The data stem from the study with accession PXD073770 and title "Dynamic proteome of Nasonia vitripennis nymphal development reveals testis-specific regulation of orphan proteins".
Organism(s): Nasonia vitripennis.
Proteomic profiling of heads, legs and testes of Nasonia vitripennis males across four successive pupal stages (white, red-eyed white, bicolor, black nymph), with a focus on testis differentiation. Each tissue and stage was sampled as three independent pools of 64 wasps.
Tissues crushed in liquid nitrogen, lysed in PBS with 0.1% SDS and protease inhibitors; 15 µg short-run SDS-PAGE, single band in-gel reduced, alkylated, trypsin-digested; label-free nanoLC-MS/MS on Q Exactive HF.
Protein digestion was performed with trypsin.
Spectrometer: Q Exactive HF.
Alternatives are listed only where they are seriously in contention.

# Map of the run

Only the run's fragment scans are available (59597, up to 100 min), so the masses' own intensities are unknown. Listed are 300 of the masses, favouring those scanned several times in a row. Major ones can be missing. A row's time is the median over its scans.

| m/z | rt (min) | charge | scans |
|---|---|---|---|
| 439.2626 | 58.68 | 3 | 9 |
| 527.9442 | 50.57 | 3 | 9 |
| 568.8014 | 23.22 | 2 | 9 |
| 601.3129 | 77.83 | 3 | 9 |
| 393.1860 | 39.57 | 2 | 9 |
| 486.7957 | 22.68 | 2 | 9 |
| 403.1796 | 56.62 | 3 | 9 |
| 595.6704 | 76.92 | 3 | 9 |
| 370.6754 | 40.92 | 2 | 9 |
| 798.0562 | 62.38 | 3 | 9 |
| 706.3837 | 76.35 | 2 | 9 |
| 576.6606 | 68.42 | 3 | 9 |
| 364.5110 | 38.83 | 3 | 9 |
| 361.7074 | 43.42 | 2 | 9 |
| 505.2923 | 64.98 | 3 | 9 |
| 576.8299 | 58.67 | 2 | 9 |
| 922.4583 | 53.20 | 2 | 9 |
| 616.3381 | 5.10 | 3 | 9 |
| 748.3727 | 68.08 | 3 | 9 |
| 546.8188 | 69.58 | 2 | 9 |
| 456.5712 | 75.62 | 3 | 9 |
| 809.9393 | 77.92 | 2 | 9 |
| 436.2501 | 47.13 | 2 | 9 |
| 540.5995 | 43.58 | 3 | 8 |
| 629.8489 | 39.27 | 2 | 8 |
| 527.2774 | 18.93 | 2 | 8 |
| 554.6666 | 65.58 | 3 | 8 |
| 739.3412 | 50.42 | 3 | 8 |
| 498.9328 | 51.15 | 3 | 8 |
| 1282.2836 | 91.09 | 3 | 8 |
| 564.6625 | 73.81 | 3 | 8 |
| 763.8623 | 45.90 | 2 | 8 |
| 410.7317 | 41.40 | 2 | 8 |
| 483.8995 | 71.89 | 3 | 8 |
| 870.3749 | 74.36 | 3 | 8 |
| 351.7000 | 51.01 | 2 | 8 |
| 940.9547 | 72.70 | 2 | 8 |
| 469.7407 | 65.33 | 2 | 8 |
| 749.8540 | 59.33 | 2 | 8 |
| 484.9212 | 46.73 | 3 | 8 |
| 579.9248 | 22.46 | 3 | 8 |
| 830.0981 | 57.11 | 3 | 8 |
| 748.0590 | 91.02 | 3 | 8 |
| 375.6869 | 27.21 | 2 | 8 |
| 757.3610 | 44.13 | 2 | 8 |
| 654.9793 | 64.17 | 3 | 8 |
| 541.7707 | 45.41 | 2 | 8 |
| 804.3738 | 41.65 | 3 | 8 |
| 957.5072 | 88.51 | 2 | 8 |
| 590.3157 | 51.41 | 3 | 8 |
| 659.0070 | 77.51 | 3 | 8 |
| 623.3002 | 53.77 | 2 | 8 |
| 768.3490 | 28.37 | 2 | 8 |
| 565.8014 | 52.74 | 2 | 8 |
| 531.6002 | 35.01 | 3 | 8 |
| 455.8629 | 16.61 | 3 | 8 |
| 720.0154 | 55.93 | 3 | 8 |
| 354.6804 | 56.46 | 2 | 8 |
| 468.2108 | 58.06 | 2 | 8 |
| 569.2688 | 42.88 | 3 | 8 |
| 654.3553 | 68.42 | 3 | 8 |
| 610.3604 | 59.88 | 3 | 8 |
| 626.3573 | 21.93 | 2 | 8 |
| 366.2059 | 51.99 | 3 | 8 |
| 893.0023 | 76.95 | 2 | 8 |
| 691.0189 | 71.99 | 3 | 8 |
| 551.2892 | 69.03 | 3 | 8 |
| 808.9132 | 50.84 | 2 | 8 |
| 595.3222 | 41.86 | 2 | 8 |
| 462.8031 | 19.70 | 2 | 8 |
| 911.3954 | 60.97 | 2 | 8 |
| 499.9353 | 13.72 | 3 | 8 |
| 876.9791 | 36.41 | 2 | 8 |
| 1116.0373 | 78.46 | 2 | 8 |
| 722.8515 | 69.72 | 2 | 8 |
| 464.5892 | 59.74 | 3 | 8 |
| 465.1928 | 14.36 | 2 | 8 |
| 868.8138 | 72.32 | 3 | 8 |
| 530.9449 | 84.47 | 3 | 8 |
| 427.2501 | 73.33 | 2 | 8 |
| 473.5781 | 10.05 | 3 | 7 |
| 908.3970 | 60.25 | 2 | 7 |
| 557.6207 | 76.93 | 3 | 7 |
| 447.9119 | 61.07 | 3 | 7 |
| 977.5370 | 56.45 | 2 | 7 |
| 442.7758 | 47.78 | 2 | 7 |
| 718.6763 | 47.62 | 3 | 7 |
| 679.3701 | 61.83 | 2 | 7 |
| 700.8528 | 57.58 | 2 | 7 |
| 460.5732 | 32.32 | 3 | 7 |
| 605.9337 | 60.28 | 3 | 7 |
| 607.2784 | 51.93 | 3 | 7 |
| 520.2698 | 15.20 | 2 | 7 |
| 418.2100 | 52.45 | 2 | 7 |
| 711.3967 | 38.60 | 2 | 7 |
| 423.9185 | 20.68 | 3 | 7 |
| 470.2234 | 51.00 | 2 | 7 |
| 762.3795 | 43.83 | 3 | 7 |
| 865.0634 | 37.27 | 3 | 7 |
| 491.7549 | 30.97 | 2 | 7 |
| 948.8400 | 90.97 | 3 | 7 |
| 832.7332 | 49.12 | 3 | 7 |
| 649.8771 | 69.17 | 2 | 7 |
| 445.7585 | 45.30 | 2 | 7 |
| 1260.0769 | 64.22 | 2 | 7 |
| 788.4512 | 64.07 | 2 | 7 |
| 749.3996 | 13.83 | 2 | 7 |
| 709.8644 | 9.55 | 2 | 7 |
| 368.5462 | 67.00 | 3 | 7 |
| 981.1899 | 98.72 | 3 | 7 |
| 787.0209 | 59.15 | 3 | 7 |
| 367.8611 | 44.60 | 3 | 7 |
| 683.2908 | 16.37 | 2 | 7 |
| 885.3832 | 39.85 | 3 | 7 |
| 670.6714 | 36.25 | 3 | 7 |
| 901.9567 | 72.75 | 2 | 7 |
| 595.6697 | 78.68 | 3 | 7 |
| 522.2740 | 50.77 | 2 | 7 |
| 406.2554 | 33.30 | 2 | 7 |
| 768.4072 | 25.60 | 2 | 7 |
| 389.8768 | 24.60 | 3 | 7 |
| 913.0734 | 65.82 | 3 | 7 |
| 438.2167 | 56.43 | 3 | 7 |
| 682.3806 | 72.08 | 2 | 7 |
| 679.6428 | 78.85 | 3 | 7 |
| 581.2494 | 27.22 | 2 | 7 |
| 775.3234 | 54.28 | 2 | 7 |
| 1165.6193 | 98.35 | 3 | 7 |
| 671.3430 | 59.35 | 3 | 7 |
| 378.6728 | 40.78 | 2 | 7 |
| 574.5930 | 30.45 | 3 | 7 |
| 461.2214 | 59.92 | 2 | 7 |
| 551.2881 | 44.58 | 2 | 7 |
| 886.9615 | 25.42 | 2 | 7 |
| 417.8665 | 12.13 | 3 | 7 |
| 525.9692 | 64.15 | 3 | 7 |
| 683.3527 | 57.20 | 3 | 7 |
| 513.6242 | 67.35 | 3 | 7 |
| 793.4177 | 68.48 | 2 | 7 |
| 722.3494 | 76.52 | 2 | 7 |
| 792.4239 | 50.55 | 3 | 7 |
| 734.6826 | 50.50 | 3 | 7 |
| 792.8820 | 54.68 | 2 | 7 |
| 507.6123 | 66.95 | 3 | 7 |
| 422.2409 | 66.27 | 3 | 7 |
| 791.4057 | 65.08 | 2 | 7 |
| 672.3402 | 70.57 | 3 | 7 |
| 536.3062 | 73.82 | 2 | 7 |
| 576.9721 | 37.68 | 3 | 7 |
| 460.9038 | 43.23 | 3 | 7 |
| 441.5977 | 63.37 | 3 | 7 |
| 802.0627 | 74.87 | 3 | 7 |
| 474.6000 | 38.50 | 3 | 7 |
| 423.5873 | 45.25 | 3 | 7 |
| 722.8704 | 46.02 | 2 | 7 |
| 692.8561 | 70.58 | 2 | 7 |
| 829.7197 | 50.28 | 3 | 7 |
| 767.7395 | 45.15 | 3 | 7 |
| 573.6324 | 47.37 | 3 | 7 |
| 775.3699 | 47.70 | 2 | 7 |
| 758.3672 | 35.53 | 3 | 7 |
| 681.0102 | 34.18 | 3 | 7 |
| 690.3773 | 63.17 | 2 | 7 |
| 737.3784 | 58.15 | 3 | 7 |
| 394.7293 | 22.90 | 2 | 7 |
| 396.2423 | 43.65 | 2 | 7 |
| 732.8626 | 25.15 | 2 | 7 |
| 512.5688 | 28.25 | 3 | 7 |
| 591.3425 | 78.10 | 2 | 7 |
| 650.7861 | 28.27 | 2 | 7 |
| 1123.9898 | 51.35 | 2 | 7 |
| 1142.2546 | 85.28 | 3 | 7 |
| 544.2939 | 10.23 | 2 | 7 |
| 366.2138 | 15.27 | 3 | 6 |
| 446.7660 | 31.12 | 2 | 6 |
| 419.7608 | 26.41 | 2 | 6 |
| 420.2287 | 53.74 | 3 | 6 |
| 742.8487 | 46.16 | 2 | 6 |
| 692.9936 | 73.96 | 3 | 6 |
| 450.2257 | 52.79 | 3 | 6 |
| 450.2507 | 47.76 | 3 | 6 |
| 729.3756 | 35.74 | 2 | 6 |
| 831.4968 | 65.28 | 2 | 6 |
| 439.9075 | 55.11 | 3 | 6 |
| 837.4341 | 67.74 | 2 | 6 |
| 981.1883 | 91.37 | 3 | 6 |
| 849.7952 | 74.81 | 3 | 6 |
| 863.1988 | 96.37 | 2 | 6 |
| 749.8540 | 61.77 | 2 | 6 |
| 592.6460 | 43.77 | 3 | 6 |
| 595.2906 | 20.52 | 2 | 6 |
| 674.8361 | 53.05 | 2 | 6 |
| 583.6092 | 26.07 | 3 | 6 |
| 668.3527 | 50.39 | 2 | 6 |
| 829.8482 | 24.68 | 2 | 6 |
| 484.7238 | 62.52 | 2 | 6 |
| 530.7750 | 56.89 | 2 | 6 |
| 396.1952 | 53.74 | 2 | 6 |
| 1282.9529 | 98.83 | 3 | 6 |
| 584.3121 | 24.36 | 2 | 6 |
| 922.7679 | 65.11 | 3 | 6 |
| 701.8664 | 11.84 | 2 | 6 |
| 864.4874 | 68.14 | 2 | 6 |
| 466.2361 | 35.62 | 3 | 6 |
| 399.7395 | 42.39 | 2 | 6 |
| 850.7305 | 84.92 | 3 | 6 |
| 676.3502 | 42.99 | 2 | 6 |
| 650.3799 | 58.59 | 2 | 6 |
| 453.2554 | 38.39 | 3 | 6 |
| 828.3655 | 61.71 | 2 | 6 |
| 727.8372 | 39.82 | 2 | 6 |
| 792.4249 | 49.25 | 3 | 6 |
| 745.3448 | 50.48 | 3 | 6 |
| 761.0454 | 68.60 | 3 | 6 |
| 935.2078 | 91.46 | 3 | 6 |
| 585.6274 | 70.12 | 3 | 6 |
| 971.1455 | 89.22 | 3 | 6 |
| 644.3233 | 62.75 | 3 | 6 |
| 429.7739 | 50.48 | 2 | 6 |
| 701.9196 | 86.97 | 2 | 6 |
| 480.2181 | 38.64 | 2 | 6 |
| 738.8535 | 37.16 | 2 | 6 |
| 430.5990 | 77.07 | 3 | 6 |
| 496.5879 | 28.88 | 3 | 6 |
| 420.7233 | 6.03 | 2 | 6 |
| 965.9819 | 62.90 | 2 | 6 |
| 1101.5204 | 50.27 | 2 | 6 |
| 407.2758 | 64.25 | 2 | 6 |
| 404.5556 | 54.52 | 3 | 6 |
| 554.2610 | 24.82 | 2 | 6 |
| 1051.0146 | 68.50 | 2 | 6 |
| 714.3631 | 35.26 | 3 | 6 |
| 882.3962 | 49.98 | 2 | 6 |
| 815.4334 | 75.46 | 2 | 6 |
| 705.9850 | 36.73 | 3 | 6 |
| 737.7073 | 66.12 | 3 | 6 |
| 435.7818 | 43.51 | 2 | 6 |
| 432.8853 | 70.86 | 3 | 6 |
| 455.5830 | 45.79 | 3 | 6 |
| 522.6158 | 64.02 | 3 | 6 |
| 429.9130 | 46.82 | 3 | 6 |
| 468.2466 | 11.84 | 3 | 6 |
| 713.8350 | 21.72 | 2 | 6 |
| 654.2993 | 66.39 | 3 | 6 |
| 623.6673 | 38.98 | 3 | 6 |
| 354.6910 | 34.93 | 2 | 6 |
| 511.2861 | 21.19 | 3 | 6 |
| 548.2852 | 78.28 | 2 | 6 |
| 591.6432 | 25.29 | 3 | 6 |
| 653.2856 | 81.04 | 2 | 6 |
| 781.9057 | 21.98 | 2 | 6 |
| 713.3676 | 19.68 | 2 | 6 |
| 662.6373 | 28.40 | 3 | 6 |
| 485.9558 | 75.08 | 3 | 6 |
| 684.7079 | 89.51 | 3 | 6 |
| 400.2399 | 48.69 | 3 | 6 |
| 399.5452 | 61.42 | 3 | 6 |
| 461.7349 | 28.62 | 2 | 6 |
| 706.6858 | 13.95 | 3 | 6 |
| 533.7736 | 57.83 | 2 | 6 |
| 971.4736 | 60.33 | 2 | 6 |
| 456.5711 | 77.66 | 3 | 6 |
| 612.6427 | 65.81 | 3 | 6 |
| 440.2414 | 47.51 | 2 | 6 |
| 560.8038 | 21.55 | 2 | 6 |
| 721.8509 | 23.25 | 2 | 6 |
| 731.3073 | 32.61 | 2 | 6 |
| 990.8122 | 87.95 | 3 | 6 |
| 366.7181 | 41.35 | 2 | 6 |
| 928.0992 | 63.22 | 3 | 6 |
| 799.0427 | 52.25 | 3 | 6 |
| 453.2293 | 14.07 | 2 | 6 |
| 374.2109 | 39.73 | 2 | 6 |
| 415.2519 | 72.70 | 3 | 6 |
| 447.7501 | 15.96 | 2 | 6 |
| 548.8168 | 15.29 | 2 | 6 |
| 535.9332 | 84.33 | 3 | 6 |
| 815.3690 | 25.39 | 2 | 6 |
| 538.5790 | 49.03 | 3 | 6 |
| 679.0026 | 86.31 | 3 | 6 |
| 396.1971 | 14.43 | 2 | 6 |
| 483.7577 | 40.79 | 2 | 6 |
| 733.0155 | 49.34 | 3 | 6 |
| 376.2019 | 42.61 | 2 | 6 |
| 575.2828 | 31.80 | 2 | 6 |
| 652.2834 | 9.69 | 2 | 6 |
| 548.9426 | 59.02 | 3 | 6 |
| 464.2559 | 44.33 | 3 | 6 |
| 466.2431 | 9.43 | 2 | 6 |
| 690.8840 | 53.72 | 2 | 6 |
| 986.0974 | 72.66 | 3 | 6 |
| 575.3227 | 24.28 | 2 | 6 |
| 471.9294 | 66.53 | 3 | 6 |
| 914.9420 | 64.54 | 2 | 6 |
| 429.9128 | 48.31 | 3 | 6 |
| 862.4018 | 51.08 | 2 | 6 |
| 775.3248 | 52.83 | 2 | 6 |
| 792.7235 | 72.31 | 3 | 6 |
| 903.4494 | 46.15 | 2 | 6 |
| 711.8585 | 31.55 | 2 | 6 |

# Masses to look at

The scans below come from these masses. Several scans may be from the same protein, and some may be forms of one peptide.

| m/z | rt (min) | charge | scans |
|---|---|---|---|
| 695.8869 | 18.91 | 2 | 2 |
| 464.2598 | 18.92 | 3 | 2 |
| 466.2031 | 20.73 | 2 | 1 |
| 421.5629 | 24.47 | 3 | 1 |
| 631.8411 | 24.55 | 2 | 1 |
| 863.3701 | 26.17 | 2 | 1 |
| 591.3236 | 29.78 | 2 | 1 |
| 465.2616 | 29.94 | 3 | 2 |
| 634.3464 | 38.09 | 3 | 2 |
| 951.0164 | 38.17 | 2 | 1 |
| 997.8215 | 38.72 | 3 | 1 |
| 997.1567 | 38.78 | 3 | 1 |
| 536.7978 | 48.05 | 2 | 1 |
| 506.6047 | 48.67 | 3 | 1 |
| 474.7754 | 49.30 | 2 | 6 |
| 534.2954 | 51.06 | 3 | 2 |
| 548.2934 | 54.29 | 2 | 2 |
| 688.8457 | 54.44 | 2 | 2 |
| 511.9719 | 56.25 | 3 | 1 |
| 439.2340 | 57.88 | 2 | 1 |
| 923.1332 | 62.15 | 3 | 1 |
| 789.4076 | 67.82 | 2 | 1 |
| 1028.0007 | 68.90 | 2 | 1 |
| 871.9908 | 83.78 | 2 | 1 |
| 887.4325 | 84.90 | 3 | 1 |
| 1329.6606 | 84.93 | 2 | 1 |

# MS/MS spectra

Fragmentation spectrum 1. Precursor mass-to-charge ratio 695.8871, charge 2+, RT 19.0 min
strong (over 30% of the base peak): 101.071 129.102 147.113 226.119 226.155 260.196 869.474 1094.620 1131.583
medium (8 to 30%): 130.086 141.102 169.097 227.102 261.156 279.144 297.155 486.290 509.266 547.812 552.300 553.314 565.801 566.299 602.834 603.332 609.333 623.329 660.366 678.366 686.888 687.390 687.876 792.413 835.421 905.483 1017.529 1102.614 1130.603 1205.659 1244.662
Candidate peptides: {"APQPKPTANPEIK": "99%"}
Source protein: Aldehyde dehydrogenase domain-containing protein (100119724, A0A7M7QAD0)
Fragment ions: 1094.620 (y10), 869.474 (y8), 101.071 (immonium Q), 129.102 (y1-H2O), 226.155 (internal-PK), 260.196 (y2), 1131.583 (b11), 147.113 (y1), 226.119 (internal-PQ), 905.483 (b9), 603.332 (y11-NH3++), 687.390 (precursor-H2O++ M+1), 486.290 (y4), 297.155 (b3), 566.299 (b11++), 602.834 (y11-H2O++), 660.366 (y12++), 686.888 (precursor-H2O++), 279.144 (b3-H2O), 227.102 (internal-PE), 169.097 (b2), 141.102 (a2), 130.086 (y1-NH3), 547.812 (y10++), 609.333 (internal-PKPTAN), 1244.662 (b12), 1205.659 (y11-NH3)

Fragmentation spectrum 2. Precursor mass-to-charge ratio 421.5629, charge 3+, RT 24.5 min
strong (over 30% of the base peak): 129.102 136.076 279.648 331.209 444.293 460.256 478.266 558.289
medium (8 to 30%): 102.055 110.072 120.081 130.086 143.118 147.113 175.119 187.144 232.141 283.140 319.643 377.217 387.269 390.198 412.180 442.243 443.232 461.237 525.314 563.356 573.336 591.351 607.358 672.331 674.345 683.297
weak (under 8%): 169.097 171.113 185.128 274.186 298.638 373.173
Candidate peptides: {"KFTTINPANEK": "99%"}
Source protein: Aldehyde dehydrogenase domain-containing protein (100119724, A0A7M7QAD0)
Fragment ions: 558.289 (y5), 129.102 (y1-H2O), 279.648 (y5++), 478.266 (b4), 460.256 (b4-H2O), 461.237 (y4), 591.351 (b5), 147.113 (y1), 283.140 (internal-NPA), 390.198 (y3), 672.331 (y6), 412.180 (internal-PANE), 120.081 (immonium F), 377.217 (b3), 130.086 (y1-NH3), 563.356 (a5), 573.336 (b5-H2O), 102.055 (immonium E), 373.173 (y3-NH3), 169.097 (internal-PA)

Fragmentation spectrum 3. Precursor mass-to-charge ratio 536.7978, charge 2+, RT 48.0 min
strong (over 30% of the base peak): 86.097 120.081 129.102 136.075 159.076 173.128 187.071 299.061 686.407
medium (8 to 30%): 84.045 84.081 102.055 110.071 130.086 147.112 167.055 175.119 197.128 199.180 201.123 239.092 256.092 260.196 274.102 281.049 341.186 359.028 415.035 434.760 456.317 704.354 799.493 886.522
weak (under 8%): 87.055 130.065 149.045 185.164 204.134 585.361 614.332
Candidate peptides: {"DASLTEPVIK": "99%"}
Source protein: Dynein axonemal light chain 1 (A0A7M7QG83)
Fragment ions: 86.097 (immonium L/I), 173.128 (internal-SL-CO), 159.076 (a2), 129.102 (y1-H2O), 686.407 (y6), 187.071 (b2), 456.317 (y4), 147.112 (y1), 84.081 (immonium K-NH3), 256.092 (b3-H2O), 274.102 (b3), 201.123 (internal-SL), 886.522 (y8), 130.086 (y1-NH3), 260.196 (y2), 84.045 (immonium E-H2O), 197.128 (internal-PV), 102.055 (immonium E), 799.493 (y7), 434.760 (y8-H2O++), 585.361 (y5)

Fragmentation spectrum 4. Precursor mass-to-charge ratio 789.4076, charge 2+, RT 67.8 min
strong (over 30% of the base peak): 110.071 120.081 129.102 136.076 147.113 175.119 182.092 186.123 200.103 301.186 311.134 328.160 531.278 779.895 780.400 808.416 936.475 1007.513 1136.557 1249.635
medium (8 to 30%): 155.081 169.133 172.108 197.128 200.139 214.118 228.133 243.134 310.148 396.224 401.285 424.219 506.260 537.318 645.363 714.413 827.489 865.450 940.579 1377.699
Candidate peptides: {"QAQIEAQYEDLLR as its M+1 isotope": "90%"}
Source protein: Spectrin alpha chain (A0A7M7QRC4)
Fragment ions: 1136.557 (y9), 311.134 (b3-NH3), 1007.513 (y8), 780.400 (precursor-H2O++ M+1), 175.119 (y1), 1249.635 (y10), 136.076 (immonium Y), 779.895 (precursor-H2O++), 808.416 (y6), 328.160 (b3), 936.475 (y7), 182.092 (b2-H2O), 200.103 (b2), 401.285 (y3), 1377.699 (y11), 424.219 (b4-NH3), 645.363 (y5), 310.148 (b3-H2O), 243.134 (internal-IE), 172.108 (a2)

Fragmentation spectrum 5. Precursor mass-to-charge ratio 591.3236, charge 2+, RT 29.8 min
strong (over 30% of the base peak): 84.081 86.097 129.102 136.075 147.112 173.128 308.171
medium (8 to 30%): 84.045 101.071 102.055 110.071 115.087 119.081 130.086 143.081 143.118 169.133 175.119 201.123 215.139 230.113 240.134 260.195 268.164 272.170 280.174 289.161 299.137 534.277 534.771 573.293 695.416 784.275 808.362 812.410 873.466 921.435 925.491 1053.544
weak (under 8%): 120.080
Candidate peptides: {"KQINNVFYR": "99%"}
Source protein: Dynein axonemal light chain 1 (A0A7M7QG83)
Fragment ions: 86.097 (immonium L/I), 84.081 (immonium K-NH3), 136.075 (immonium Y), 925.491 (y7), 175.119 (y1), 1053.544 (y8), 812.410 (y6), 240.134 (b2-NH3), 84.045 (immonium Q-NH3), 101.071 (immonium Q), 120.080 (immonium F)

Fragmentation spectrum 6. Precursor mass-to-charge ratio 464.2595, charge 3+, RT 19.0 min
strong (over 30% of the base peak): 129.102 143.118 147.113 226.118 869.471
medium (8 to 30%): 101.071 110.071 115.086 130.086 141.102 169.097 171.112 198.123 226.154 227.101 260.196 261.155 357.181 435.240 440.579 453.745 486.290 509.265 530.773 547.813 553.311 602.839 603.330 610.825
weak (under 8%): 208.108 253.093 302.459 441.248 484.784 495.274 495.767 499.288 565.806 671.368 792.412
The same neutral mass as scan 1, in a different charge state and at about the same time. The peaks in common include that scan's b2, y1, y2, y4, y8 and y10++.
Candidate peptides: {"APQPKPTANPEIK": "99%"}
Source protein: Aldehyde dehydrogenase domain-containing protein (100119724, A0A7M7QAD0)
Fragment ions: 129.102 (y1-H2O), 869.471 (y8), 147.113 (y1), 141.102 (a2), 603.330 (y11-NH3++), 260.196 (y2), 101.071 (immonium Q), 486.290 (y4), 547.813 (y10++), 130.086 (y1-NH3), 602.839 (y11-H2O++), 435.240 (y8++), 169.097 (b2), 440.579 (y12+++), 671.368 (y6), 499.288 (y9++)

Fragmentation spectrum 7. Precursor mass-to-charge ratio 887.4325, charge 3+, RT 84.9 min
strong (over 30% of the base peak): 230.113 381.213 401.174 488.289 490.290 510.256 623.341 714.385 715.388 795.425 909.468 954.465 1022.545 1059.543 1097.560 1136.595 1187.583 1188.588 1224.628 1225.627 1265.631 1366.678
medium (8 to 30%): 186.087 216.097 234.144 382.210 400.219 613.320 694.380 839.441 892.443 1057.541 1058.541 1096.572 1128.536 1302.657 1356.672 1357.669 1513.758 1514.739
Candidate peptides: {"ANNTPYGLSAGVFTENLNTALEFSK as its M+2 isotope": "50%", "ANN[+0.9840]TPYGLSAGVFTENLNTALEFSK as its M+1 isotope": "35%"}
The 1 Da shift has two readings: isotope or deamidation.
Source protein: Aldehyde dehydrogenase domain-containing protein (100119724, A0A7M7QAD0)
Fragment ions for the first candidate: 909.468 (y8), 1136.595 (y10), 381.213 (y3), 401.174 (b4), 1265.631 (y11), 1366.678 (y12), 510.256 (y4), 1022.545 (y9), 623.341 (y5), 795.425 (y7), 216.097 (internal-SAG), 694.380 (y6), 1513.758 (y13), 186.087 (b2), 400.219 (internal-LNTA), 234.144 (y2), 892.443 (y8-NH3), 1128.536 (b12-NH3)

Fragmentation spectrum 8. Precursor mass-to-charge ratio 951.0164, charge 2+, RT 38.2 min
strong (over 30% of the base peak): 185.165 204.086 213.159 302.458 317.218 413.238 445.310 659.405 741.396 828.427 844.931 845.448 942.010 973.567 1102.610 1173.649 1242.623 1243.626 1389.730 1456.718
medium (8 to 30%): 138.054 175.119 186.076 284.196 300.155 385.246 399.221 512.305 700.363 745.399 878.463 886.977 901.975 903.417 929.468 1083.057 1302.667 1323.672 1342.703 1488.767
Candidate peptides: {"VIAEVSEAEKADVDKAVK": "99%"}
Source protein: Aldehyde dehydrogenase domain-containing protein (100119724, A0A7M7QAD0)
Fragment ions: 413.238 (b4), 1389.730 (y13), 844.931 (y16++), 213.159 (b2), 445.310 (y4), 828.427 (b16++), 942.010 (precursor-H2O++), 185.165 (a2), 1243.626 (b12 M+1), 659.405 (y6), 1173.649 (y11), 973.567 (y9), 1456.718 (b14), 317.218 (y3), 1102.610 (y10), 1242.623 (b12), 300.155 (internal-AEV), 512.305 (b5), 284.196 (b3), 1488.767 (y14), 1302.667 (y12), 385.246 (a4), 1323.672 (b13-H2O)

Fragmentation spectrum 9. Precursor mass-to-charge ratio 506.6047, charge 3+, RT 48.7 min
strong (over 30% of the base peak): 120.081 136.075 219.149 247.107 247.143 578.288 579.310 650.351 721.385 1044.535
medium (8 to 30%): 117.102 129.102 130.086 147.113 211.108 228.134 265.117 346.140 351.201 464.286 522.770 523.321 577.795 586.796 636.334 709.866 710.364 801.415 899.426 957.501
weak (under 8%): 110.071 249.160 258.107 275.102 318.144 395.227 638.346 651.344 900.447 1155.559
Candidate peptides: {"VFVQSGVYDKFTK": "99%"}
Source protein: Aldehyde dehydrogenase domain-containing protein (100119724, A0A7M7QAD0)
Fragment ions: 219.149 (a2), 120.081 (immonium F), 1044.535 (y9), 247.143 (b2), 578.288 (y10-NH3++), 136.075 (immonium Y), 129.102 (y1-H2O), 228.134 (internal-VQ), 636.334 (y11++), 801.415 (y6), 577.795 (y10-H2O++), 147.113 (y1), 957.501 (y8), 586.796 (y10++), 710.364 (y12++ M+1), 709.866 (y12++), 130.086 (y1-NH3), 522.770 (y9++), 523.321 (y4), 395.227 (y3), 638.346 (y5), 1155.559 (y10-NH3)

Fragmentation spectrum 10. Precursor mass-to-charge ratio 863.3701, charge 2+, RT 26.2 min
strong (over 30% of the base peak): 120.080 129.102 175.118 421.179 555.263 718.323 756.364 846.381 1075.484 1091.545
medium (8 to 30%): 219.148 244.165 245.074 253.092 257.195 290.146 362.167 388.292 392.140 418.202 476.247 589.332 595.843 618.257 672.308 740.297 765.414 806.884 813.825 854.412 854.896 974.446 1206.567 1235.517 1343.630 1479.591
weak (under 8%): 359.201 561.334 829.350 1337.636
Candidate peptides: {"VFDEC[+57.0215]TQQYHQDR": "99%"}
Source protein: Dynein axonemal light chain 1 (A0A7M7QG83)
Fragment ions: 555.263 (y4), 175.118 (y1), 718.323 (y5), 846.381 (y6), 1075.484 (y8), 120.080 (immonium F), 418.202 (y3), 1479.591 (y11), 1235.517 (y9), 219.148 (a2), 362.167 (b3), 740.297 (y11++), 974.446 (y7), 813.825 (y12++), 618.257 (y9++), 290.146 (y2), 245.074 (internal-DE), 829.350 (y6-NH3)

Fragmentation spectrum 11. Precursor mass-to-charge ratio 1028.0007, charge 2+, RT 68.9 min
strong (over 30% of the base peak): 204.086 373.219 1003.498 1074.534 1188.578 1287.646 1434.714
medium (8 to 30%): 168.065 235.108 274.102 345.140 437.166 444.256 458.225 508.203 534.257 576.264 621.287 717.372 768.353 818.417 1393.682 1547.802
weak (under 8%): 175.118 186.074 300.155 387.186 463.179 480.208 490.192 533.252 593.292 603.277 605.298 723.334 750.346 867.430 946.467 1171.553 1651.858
Candidate peptides: {"YASDALFVNAGQTC[+57.0215]IAPTR": "99%"}
Source protein: Aldehyde dehydrogenase domain-containing protein (100119724, A0A7M7QAD0)
Fragment ions: 1188.578 (y11), 1434.714 (y13), 1287.646 (y12), 1003.498 (y9), 373.219 (y3), 1074.534 (y10), 444.256 (y4), 1547.802 (y14), 818.417 (y7), 508.203 (b5), 717.372 (y6), 274.102 (internal-ASD), 621.287 (b6), 437.166 (b4), 235.108 (b2), 768.353 (b7), 345.140 (internal-ASDA), 1171.553 (y11-NH3), 603.277 (b6-H2O), 593.292 (a6), 387.186 (internal-SDAL), 480.208 (a5), 300.155 (internal-DAL), 867.430 (b8), 175.118 (y1), 750.346 (b7-H2O), 490.192 (b5-H2O)

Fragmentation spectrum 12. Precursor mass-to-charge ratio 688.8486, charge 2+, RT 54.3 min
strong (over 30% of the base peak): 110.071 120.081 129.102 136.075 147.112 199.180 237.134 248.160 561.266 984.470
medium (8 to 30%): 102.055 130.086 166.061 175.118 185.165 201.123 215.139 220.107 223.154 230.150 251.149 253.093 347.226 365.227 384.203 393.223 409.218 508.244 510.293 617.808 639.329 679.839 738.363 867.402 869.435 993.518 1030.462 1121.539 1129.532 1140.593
Candidate peptides: {"AALHDMVEYVTK": "99%"}
Source protein: Dynein axonemal light chain 1 (A0A7M7QG83)
Fragment ions: 129.102 (y1-H2O), 110.071 (immonium H), 248.160 (y2), 561.266 (y9++), 136.075 (immonium Y), 147.112 (y1), 984.470 (y8), 130.086 (y1-NH3), 1030.462 (b9), 867.402 (b8), 1121.539 (y9), 869.435 (y7), 738.363 (b7), 508.244 (b5), 230.150 (y2-H2O), 393.223 (b4), 510.293 (y4), 639.329 (y5), 251.149 (internal-LH), 365.227 (a4), 617.808 (y10++), 347.226 (y3), 253.093 (internal-HD), 201.123 (internal-VT), 102.055 (immonium E), 679.839 (precursor-H2O++), 1129.532 (b10), 223.154 (internal-LH-CO)

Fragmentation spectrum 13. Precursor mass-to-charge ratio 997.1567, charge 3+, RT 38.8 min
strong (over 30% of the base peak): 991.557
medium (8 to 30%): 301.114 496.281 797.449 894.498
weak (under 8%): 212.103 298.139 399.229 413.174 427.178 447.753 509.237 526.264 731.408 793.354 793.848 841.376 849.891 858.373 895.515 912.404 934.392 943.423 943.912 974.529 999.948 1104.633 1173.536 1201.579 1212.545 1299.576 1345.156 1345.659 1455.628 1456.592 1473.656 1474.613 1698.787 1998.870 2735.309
Candidate peptides: {"NGEPAEEANKTASSSPNSNIPPPPTQINK": "90%"}
Source protein: Dynein axonemal light chain 1 (A0A7M7QG83)
Fragment ions: 991.557 (y9), 496.281 (y9++), 797.449 (y7), 894.498 (y8), 301.114 (b3), 1473.656 (b15), 526.264 (internal-PNSNI), 999.948 (b20++), 1998.870 (b20), 447.753 (y8++), 413.174 (internal-PNSN), 1345.659 (y26++ M+1), 943.423 (b19++), 1212.545 (b12), 1345.156 (y26++), 974.529 (y9-NH3), 1456.592 (b15-NH3), 399.229 (y7++), 1455.628 (b15-H2O), 1299.576 (b13), 1104.633 (y10), 298.139 (internal-EPA), 212.103 (internal-PN), 934.392 (b19-H2O++), 427.178 (internal-EPAE)

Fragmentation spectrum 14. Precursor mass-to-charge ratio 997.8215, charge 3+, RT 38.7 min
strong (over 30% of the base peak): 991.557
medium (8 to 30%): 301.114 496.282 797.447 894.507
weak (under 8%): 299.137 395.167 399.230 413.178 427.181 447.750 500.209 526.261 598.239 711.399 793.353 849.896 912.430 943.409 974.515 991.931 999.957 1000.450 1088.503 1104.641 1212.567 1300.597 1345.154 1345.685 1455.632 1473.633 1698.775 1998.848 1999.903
Candidate peptides: {"NGEPAEEANKTASSSPNSNIPPPPTQINK as its M+2 isotope": "75%", "NGEPAEEANKTASSSPN[+0.9840]SNIPPPPTQINK as its M+1 isotope": "10%", "NGEPAEEANKTASSSPNSN[+0.9840]IPPPPTQINK as its M+1 isotope": "5%"}
The 1 Da shift has two readings: isotope or deamidation.
Source protein: Dynein axonemal light chain 1 (A0A7M7QG83)
Fragment ions for the first candidate: 991.557 (y9), 496.282 (y9++), 894.507 (y8), 797.447 (y7), 301.114 (b3), 526.261 (internal-PNSNI), 1473.633 (b15), 413.178 (internal-PNSN), 1104.641 (y10), 999.957 (b20++), 1212.567 (b12), 1455.632 (b15-H2O), 299.137 (internal-SPN), 943.409 (b19++), 399.230 (y7++), 1345.154 (y26++), 1088.503 (b22-NH3++), 974.515 (y9-NH3), 427.181 (internal-EPAE), 447.750 (y8++), 598.239 (b6)

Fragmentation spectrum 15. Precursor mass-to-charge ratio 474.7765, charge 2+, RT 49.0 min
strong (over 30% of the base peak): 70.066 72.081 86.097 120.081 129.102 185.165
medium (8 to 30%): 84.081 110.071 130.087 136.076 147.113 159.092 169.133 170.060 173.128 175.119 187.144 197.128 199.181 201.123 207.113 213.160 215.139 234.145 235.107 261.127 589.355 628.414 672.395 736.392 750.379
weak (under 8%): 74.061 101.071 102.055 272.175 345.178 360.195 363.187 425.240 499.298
Candidate peptides: {"VLM[+15.9949]ILESK": "99%"}
Source protein: SH3 domain-binding glutamic acid-rich protein homolog (A0A7M7HF27)
Fragment ions: 86.097 (immonium L/I), 185.165 (a2), 72.081 (immonium V), 129.102 (y1-H2O), 234.145 (y2), 147.113 (y1), 213.160 (b2), 84.081 (immonium K-NH3), 589.355 (y5), 736.392 (y6), 672.395 (y6-CH4SO), 130.087 (y1-NH3), 261.127 (internal-LM[+15.9949]), 425.240 (y7++), 360.195 (b3), 102.055 (immonium E), 345.178 (y3-H2O), 363.187 (y3)

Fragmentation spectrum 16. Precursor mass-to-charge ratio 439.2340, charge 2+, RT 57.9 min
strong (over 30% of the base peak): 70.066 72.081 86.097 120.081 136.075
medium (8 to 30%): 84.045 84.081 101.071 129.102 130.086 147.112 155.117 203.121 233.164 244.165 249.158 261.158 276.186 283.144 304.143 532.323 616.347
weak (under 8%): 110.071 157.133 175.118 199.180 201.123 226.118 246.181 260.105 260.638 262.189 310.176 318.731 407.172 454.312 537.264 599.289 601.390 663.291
Candidate peptides: {"VMDPLFR": "85%"}
Source protein: Dynein axonemal light chain 1 (A0A7M7QG83)
Fragment ions: 86.097 (immonium L/I), 120.081 (immonium F), 70.066 (immonium P), 72.081 (immonium V), 532.323 (y4), 233.164 (internal-LF-CO), 203.121 (a2), 261.158 (internal-LF), 175.118 (y1)

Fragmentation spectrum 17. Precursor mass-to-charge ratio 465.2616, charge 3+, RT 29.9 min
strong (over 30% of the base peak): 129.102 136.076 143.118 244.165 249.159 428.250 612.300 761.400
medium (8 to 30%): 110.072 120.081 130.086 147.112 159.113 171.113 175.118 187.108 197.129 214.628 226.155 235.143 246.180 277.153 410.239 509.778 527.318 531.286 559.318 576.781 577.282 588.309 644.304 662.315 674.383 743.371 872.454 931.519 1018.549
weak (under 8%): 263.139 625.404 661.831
Candidate peptides: {"IYVSGISGNKEVK": "99%"}
Source protein: SH3 domain-binding glutamic acid-rich protein homolog (A0A7M7HF27)
Fragment ions: 136.076 (immonium Y), 249.159 (a2), 129.102 (y1-H2O), 147.112 (y1), 509.778 (y10++), 1018.549 (y10), 277.153 (b2), 246.180 (y2), 559.318 (y11++), 931.519 (y9), 130.086 (y1-NH3), 674.383 (y6)

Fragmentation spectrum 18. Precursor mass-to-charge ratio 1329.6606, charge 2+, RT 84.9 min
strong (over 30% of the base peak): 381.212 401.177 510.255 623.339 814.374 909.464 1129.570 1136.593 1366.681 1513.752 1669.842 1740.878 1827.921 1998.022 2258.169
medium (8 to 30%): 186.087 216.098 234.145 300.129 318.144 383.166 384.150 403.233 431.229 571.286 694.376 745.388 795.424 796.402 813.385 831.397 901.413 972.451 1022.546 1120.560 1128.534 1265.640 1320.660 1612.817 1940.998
Candidate peptides: {"ANNTPYGLSAGVFTENLNTALEFSK": "99%"}
Source protein: Aldehyde dehydrogenase domain-containing protein (100119724, A0A7M7QAD0)
Fragment ions: 1827.921 (y17), 1513.752 (y13), 1669.842 (y15), 1129.570 (y21++), 1366.681 (y12), 1740.878 (y16), 909.464 (y8), 1136.593 (y10), 381.212 (y3), 623.339 (y5), 814.374 (b8-NH3), 401.177 (b4), 510.255 (y4), 1998.022 (y19), 694.376 (y6), 795.424 (y7), 1265.640 (y11), 813.385 (b8-H2O), 831.397 (b8), 318.144 (internal-PYG), 186.087 (b2), 1612.817 (y14), 1940.998 (y18), 1022.546 (y9), 431.229 (internal-PYGL), 234.145 (y2), 901.413 (b9-NH3), 972.451 (b10-NH3), 300.129 (b3), 216.098 (internal-NT), 1128.534 (b12-NH3), 383.166 (b4-H2O), 1120.560 (y21-H2O++), 384.150 (b4-NH3), 1320.660 (precursor-H2O++)

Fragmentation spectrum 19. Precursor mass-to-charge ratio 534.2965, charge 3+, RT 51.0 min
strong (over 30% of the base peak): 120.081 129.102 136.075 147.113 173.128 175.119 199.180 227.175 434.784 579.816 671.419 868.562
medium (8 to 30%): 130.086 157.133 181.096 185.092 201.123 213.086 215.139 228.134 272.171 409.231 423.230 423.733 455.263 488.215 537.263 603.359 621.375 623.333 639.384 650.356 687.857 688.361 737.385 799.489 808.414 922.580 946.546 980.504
Candidate peptides: {"LLESPDFQPSIAKR": "99%"}
Source protein: Dynein axonemal light chain 1 (A0A7M7QG83)
Fragment ions: 671.419 (y6), 120.081 (immonium F), 199.180 (a2), 227.175 (b2), 579.816 (y10++), 175.119 (y1), 688.361 (y12++ M+1), 623.333 (y11++), 488.215 (internal-PDFQ), 687.857 (y12++), 946.546 (y8)

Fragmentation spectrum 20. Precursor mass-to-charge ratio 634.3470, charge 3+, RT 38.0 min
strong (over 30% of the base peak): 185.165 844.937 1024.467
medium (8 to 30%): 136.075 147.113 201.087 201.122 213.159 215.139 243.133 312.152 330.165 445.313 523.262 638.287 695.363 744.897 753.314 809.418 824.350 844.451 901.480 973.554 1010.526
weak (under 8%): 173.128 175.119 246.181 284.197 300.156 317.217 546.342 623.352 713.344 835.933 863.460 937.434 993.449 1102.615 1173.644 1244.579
The same neutral mass as scan 8, in a different charge state and at about the same time. The peaks in common include that scan's b2, b3, y3, y4, y10, y11 and y16++.
Candidate peptides: {"VIAEVSEAEKADVDKAVK": "99%"}
Source protein: Aldehyde dehydrogenase domain-containing protein (100119724, A0A7M7QAD0)
Fragment ions: 844.937 (y16++), 185.165 (a2), 213.159 (b2), 695.363 (y13++), 744.897 (y14++), 901.480 (y17++), 809.418 (y15++), 201.087 (internal-AE), 445.313 (y4), 147.113 (y1), 317.217 (y3), 1173.644 (y11), 835.933 (y16-H2O++), 1102.615 (y10), 246.181 (y2), 300.156 (internal-AEV), 284.197 (b3)

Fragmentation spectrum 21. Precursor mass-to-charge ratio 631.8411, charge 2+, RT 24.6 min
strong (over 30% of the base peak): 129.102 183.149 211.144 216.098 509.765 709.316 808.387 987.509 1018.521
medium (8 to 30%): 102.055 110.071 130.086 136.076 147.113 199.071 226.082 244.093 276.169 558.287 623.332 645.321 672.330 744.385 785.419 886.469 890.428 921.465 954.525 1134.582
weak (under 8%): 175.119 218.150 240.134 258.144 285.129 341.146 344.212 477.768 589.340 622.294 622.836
The same neutral mass as scan 2, in a different charge state and at about the same time. Shared peaks include that scan's y1, y5 and y6.
Candidate peptides: {"KFTTINPANEK": "99%"}
Source protein: Aldehyde dehydrogenase domain-containing protein (100119724, A0A7M7QAD0)
Fragment ions: 129.102 (y1-H2O), 987.509 (b9), 558.287 (y5), 147.113 (y1), 102.055 (immonium E), 672.330 (y6), 1134.582 (y10), 886.469 (y8), 623.332 (precursor-NH3++), 130.086 (y1-NH3), 276.169 (b2), 785.419 (y7), 622.836 (precursor-H2O++), 258.144 (y2-H2O)

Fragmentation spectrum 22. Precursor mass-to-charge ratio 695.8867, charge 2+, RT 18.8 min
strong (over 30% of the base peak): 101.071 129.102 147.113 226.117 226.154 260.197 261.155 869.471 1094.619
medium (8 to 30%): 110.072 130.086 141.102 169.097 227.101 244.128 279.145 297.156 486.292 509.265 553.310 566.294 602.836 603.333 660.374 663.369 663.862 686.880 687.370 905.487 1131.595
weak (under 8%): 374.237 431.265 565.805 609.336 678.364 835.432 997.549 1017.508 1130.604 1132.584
The same precursor as scan 1 and at about the same time. Shared peaks include that scan's b9, b11++, y1, y2, y4, y8, y10 and y12++.
Candidate peptides: {"APQPKPTANPEIK": "99%"}
Source protein: Aldehyde dehydrogenase domain-containing protein (100119724, A0A7M7QAD0)
Fragment ions: 129.102 (y1-H2O), 1094.619 (y10), 869.471 (y8), 101.071 (immonium Q), 226.154 (internal-PK), 147.113 (y1), 260.197 (y2), 226.117 (internal-PQ), 905.487 (b9), 603.333 (y11-NH3++), 686.880 (precursor-H2O++), 141.102 (a2), 130.086 (y1-NH3), 660.374 (y12++), 169.097 (b2), 279.145 (b3-H2O), 566.294 (b11++), 486.292 (y4), 297.156 (b3), 687.370 (precursor-NH3++), 602.836 (y11-H2O++), 227.101 (internal-PE), 609.336 (internal-PKPTAN)

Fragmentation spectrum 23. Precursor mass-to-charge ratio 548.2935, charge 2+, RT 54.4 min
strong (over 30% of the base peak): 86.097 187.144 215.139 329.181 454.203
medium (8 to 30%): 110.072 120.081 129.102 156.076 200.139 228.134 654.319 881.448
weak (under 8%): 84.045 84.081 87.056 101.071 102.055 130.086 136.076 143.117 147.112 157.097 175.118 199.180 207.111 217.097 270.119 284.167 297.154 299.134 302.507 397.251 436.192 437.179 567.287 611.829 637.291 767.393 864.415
Candidate peptides: {"TINISLPSNH": "99%"}
Source protein: Aldehyde dehydrogenase domain-containing protein (100119724, A0A7M7QAD0)
Fragment ions: 187.144 (a2), 454.203 (y4), 86.097 (immonium L/I), 215.139 (b2), 329.181 (b3), 654.319 (y6), 200.139 (internal-IN-CO), 881.448 (y8), 228.134 (internal-IN), 156.076 (y1), 110.072 (immonium H), 567.287 (y5), 437.179 (y4-NH3), 87.056 (immonium N), 299.134 (internal-PSN), 270.119 (y2), 436.192 (y4-H2O), 864.415 (y8-NH3), 637.291 (y6-NH3)

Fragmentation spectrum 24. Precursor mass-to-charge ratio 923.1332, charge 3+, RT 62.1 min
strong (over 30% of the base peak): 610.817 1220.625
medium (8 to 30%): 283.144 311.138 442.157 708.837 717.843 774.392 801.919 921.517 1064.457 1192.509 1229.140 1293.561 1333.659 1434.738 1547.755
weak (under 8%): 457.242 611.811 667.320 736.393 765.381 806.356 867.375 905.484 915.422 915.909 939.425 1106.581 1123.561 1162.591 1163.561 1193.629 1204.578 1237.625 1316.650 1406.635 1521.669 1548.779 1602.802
Candidate peptides: {"YFAGC[+57.0215]ADKIHGLTIPSDGKEFALTR": "90%"}
Source protein: Aldehyde dehydrogenase domain-containing protein (100119724, A0A7M7QAD0)
Fragment ions: 1220.625 (y11), 610.817 (y11++), 283.144 (a2), 708.837 (b13-H2O++), 311.138 (b2), 1229.140 (y23++), 921.517 (y8), 717.843 (b13++), 1333.659 (b12), 774.392 (b14++), 1547.755 (b14), 1434.738 (y13), 765.381 (b14-H2O++), 915.422 (b17-NH3++), 1123.561 (y10), 1193.629 (y22++), 736.393 (y6), 667.320 (b12++), 1237.625 (b23-H2O++)

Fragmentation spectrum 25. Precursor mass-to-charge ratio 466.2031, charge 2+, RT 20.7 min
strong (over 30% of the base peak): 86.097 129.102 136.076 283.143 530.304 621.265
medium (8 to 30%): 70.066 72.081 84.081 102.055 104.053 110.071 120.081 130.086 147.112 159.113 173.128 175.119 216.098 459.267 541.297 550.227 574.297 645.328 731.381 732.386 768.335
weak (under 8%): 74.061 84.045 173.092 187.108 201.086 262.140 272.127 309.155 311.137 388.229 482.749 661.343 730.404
Candidate peptides: {"YFAGC[+57.0215]ADK": "99%"}
Source protein: Aldehyde dehydrogenase domain-containing protein (100119724, A0A7M7QAD0)
Fragment ions: 136.076 (immonium Y), 129.102 (y1-H2O), 283.143 (a2), 621.265 (y6), 120.081 (immonium F), 84.081 (immonium K-NH3), 147.112 (y1), 130.086 (y1-NH3), 550.227 (y5), 768.335 (y7), 262.140 (y2), 311.137 (b2)

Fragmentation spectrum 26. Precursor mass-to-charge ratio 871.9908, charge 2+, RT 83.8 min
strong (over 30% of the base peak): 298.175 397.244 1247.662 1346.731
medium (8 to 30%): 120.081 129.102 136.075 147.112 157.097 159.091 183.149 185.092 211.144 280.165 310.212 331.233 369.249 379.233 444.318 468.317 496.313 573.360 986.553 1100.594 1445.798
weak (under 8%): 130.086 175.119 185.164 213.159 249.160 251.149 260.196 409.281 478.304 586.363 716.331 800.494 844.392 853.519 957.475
Candidate peptides: {"SPLVVFNDANLELALK": "99%"}
Source protein: Aldehyde dehydrogenase domain-containing protein (100119724, A0A7M7QAD0)
Fragment ions: 298.175 (b3), 397.244 (b4), 1247.662 (y11), 1346.731 (y12), 369.249 (a4), 1100.594 (y10), 185.092 (b2), 496.313 (b5), 129.102 (y1-H2O), 211.144 (internal-PL), 1445.798 (y13), 120.081 (immonium F), 157.097 (a2), 310.212 (internal-PLV), 280.165 (b3-H2O), 444.318 (y4), 147.112 (y1), 986.553 (y9), 183.149 (internal-PL-CO), 331.233 (y3), 468.317 (a5), 379.233 (b4-H2O), 573.360 (y5), 260.196 (y2), 800.494 (y7), 130.086 (y1-NH3), 213.159 (internal-LV), 185.164 (internal-LV-CO), 853.519 (y8-H2O), 478.304 (b5-H2O), 409.281 (internal-PLVV)

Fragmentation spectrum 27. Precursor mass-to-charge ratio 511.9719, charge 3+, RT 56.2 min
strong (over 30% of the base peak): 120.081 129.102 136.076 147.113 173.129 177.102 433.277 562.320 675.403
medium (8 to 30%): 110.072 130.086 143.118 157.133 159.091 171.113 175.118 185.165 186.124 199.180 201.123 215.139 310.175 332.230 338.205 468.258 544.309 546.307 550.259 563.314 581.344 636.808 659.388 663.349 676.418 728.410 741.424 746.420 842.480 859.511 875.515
Candidate peptides: {"GFNKVLSLIETGKK": "99%"}
Source protein: Aldehyde dehydrogenase domain-containing protein (100119724, A0A7M7QAD0)
Fragment ions: 129.102 (y1-H2O), 173.129 (internal-LS-CO), 120.081 (immonium F), 562.320 (y5), 675.403 (y6), 147.113 (y1), 433.277 (y4), 177.102 (a2), 746.420 (b7), 201.123 (internal-LS), 130.086 (y1-NH3), 544.309 (y5-H2O), 186.124 (internal-GK), 859.511 (b8), 546.307 (b5), 728.410 (b7-H2O), 875.515 (y8), 659.388 (b6), 338.205 (y6++), 332.230 (y3), 842.480 (b8-NH3)

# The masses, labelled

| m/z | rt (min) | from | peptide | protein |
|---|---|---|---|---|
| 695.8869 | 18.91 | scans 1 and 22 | APQPKPTANPEIK | Aldehyde dehydrogenase domain-containing protein (A0A7M7QAD0) |
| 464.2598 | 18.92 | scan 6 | APQPKPTANPEIK | Aldehyde dehydrogenase domain-containing protein (A0A7M7QAD0) |
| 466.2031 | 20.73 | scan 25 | YFAGC[+57.0215]ADK | Aldehyde dehydrogenase domain-containing protein (A0A7M7QAD0) |
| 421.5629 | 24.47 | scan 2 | KFTTINPANEK | Aldehyde dehydrogenase domain-containing protein (A0A7M7QAD0) |
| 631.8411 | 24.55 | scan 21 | KFTTINPANEK | Aldehyde dehydrogenase domain-containing protein (A0A7M7QAD0) |
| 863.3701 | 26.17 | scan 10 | VFDEC[+57.0215]TQQYHQDR | Dynein axonemal light chain 1 (A0A7M7QG83) |
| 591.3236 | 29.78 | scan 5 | KQINNVFYR | Dynein axonemal light chain 1 (A0A7M7QG83) |
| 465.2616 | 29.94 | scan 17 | IYVSGISGNKEVK | SH3 domain-binding glutamic acid-rich protein homolog (A0A7M7HF27) |
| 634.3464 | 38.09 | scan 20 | VIAEVSEAEKADVDKAVK | Aldehyde dehydrogenase domain-containing protein (A0A7M7QAD0) |
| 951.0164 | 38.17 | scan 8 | VIAEVSEAEKADVDKAVK | Aldehyde dehydrogenase domain-containing protein (A0A7M7QAD0) |
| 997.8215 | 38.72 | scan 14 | NGEPAEEANKTASSSPNSNIPPPPTQINK as its M+2 isotope (uncertain) | Dynein axonemal light chain 1 (A0A7M7QG83) |
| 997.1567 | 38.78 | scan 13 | NGEPAEEANKTASSSPNSNIPPPPTQINK | Dynein axonemal light chain 1 (A0A7M7QG83) |
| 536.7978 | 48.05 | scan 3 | DASLTEPVIK | Dynein axonemal light chain 1 (A0A7M7QG83) |
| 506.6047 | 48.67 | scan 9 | VFVQSGVYDKFTK | Aldehyde dehydrogenase domain-containing protein (A0A7M7QAD0) |
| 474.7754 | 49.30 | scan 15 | VLM[+15.9949]ILESK | SH3 domain-binding glutamic acid-rich protein homolog (A0A7M7HF27) |
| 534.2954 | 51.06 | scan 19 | LLESPDFQPSIAKR | Dynein axonemal light chain 1 (A0A7M7QG83) |
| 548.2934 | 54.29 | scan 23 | TINISLPSNH | Aldehyde dehydrogenase domain-containing protein (A0A7M7QAD0) |
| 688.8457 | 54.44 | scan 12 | AALHDMVEYVTK | Dynein axonemal light chain 1 (A0A7M7QG83) |
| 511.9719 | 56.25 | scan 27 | GFNKVLSLIETGKK | Aldehyde dehydrogenase domain-containing protein (A0A7M7QAD0) |
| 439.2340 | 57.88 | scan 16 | VMDPLFR | Dynein axonemal light chain 1 (A0A7M7QG83) |
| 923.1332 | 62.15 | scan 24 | YFAGC[+57.0215]ADKIHGLTIPSDGKEFALTR | Aldehyde dehydrogenase domain-containing protein (A0A7M7QAD0) |
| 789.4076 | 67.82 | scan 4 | QAQIEAQYEDLLR as its M+1 isotope | Spectrin alpha chain (A0A7M7QRC4) |
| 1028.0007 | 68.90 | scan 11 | YASDALFVNAGQTC[+57.0215]IAPTR | Aldehyde dehydrogenase domain-containing protein (A0A7M7QAD0) |
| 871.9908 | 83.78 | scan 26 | SPLVVFNDANLELALK | Aldehyde dehydrogenase domain-containing protein (A0A7M7QAD0) |
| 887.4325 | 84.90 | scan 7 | ANNTPYGLSAGVFTENLNTALEFSK as its M+2 isotope (uncertain) | Aldehyde dehydrogenase domain-containing protein (A0A7M7QAD0) |
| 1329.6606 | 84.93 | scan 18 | ANNTPYGLSAGVFTENLNTALEFSK | Aldehyde dehydrogenase domain-containing protein (A0A7M7QAD0) |

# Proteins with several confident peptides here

- Scans 1, 2, 6, 7, 8, 9, 11, 18, 20, 21, 22, 23, 24, 25, 26 and 27: 11 peptides of Aldehyde dehydrogenase domain-containing protein (100119724, A0A7M7QAD0). These scans cover residues 2-14, 32-60, 126-150, 268-315, 344-357, 415-439 and 485-494 of its 494 residues.
- Scans 3, 5, 10, 12, 13, 14, 16 and 19: 7 peptides of Dynein axonemal light chain 1 (A0A7M7QG83). These scans cover residues 24-52, 129-140, 202-215, 260-268, 336-345, 381-387 and 462-474 of its 736 residues.
- Scans 15 and 17: 2 peptides of SH3 domain-binding glutamic acid-rich protein homolog (A0A7M7HF27). These scans cover residues 5-17 and 23-30 of its 199 residues.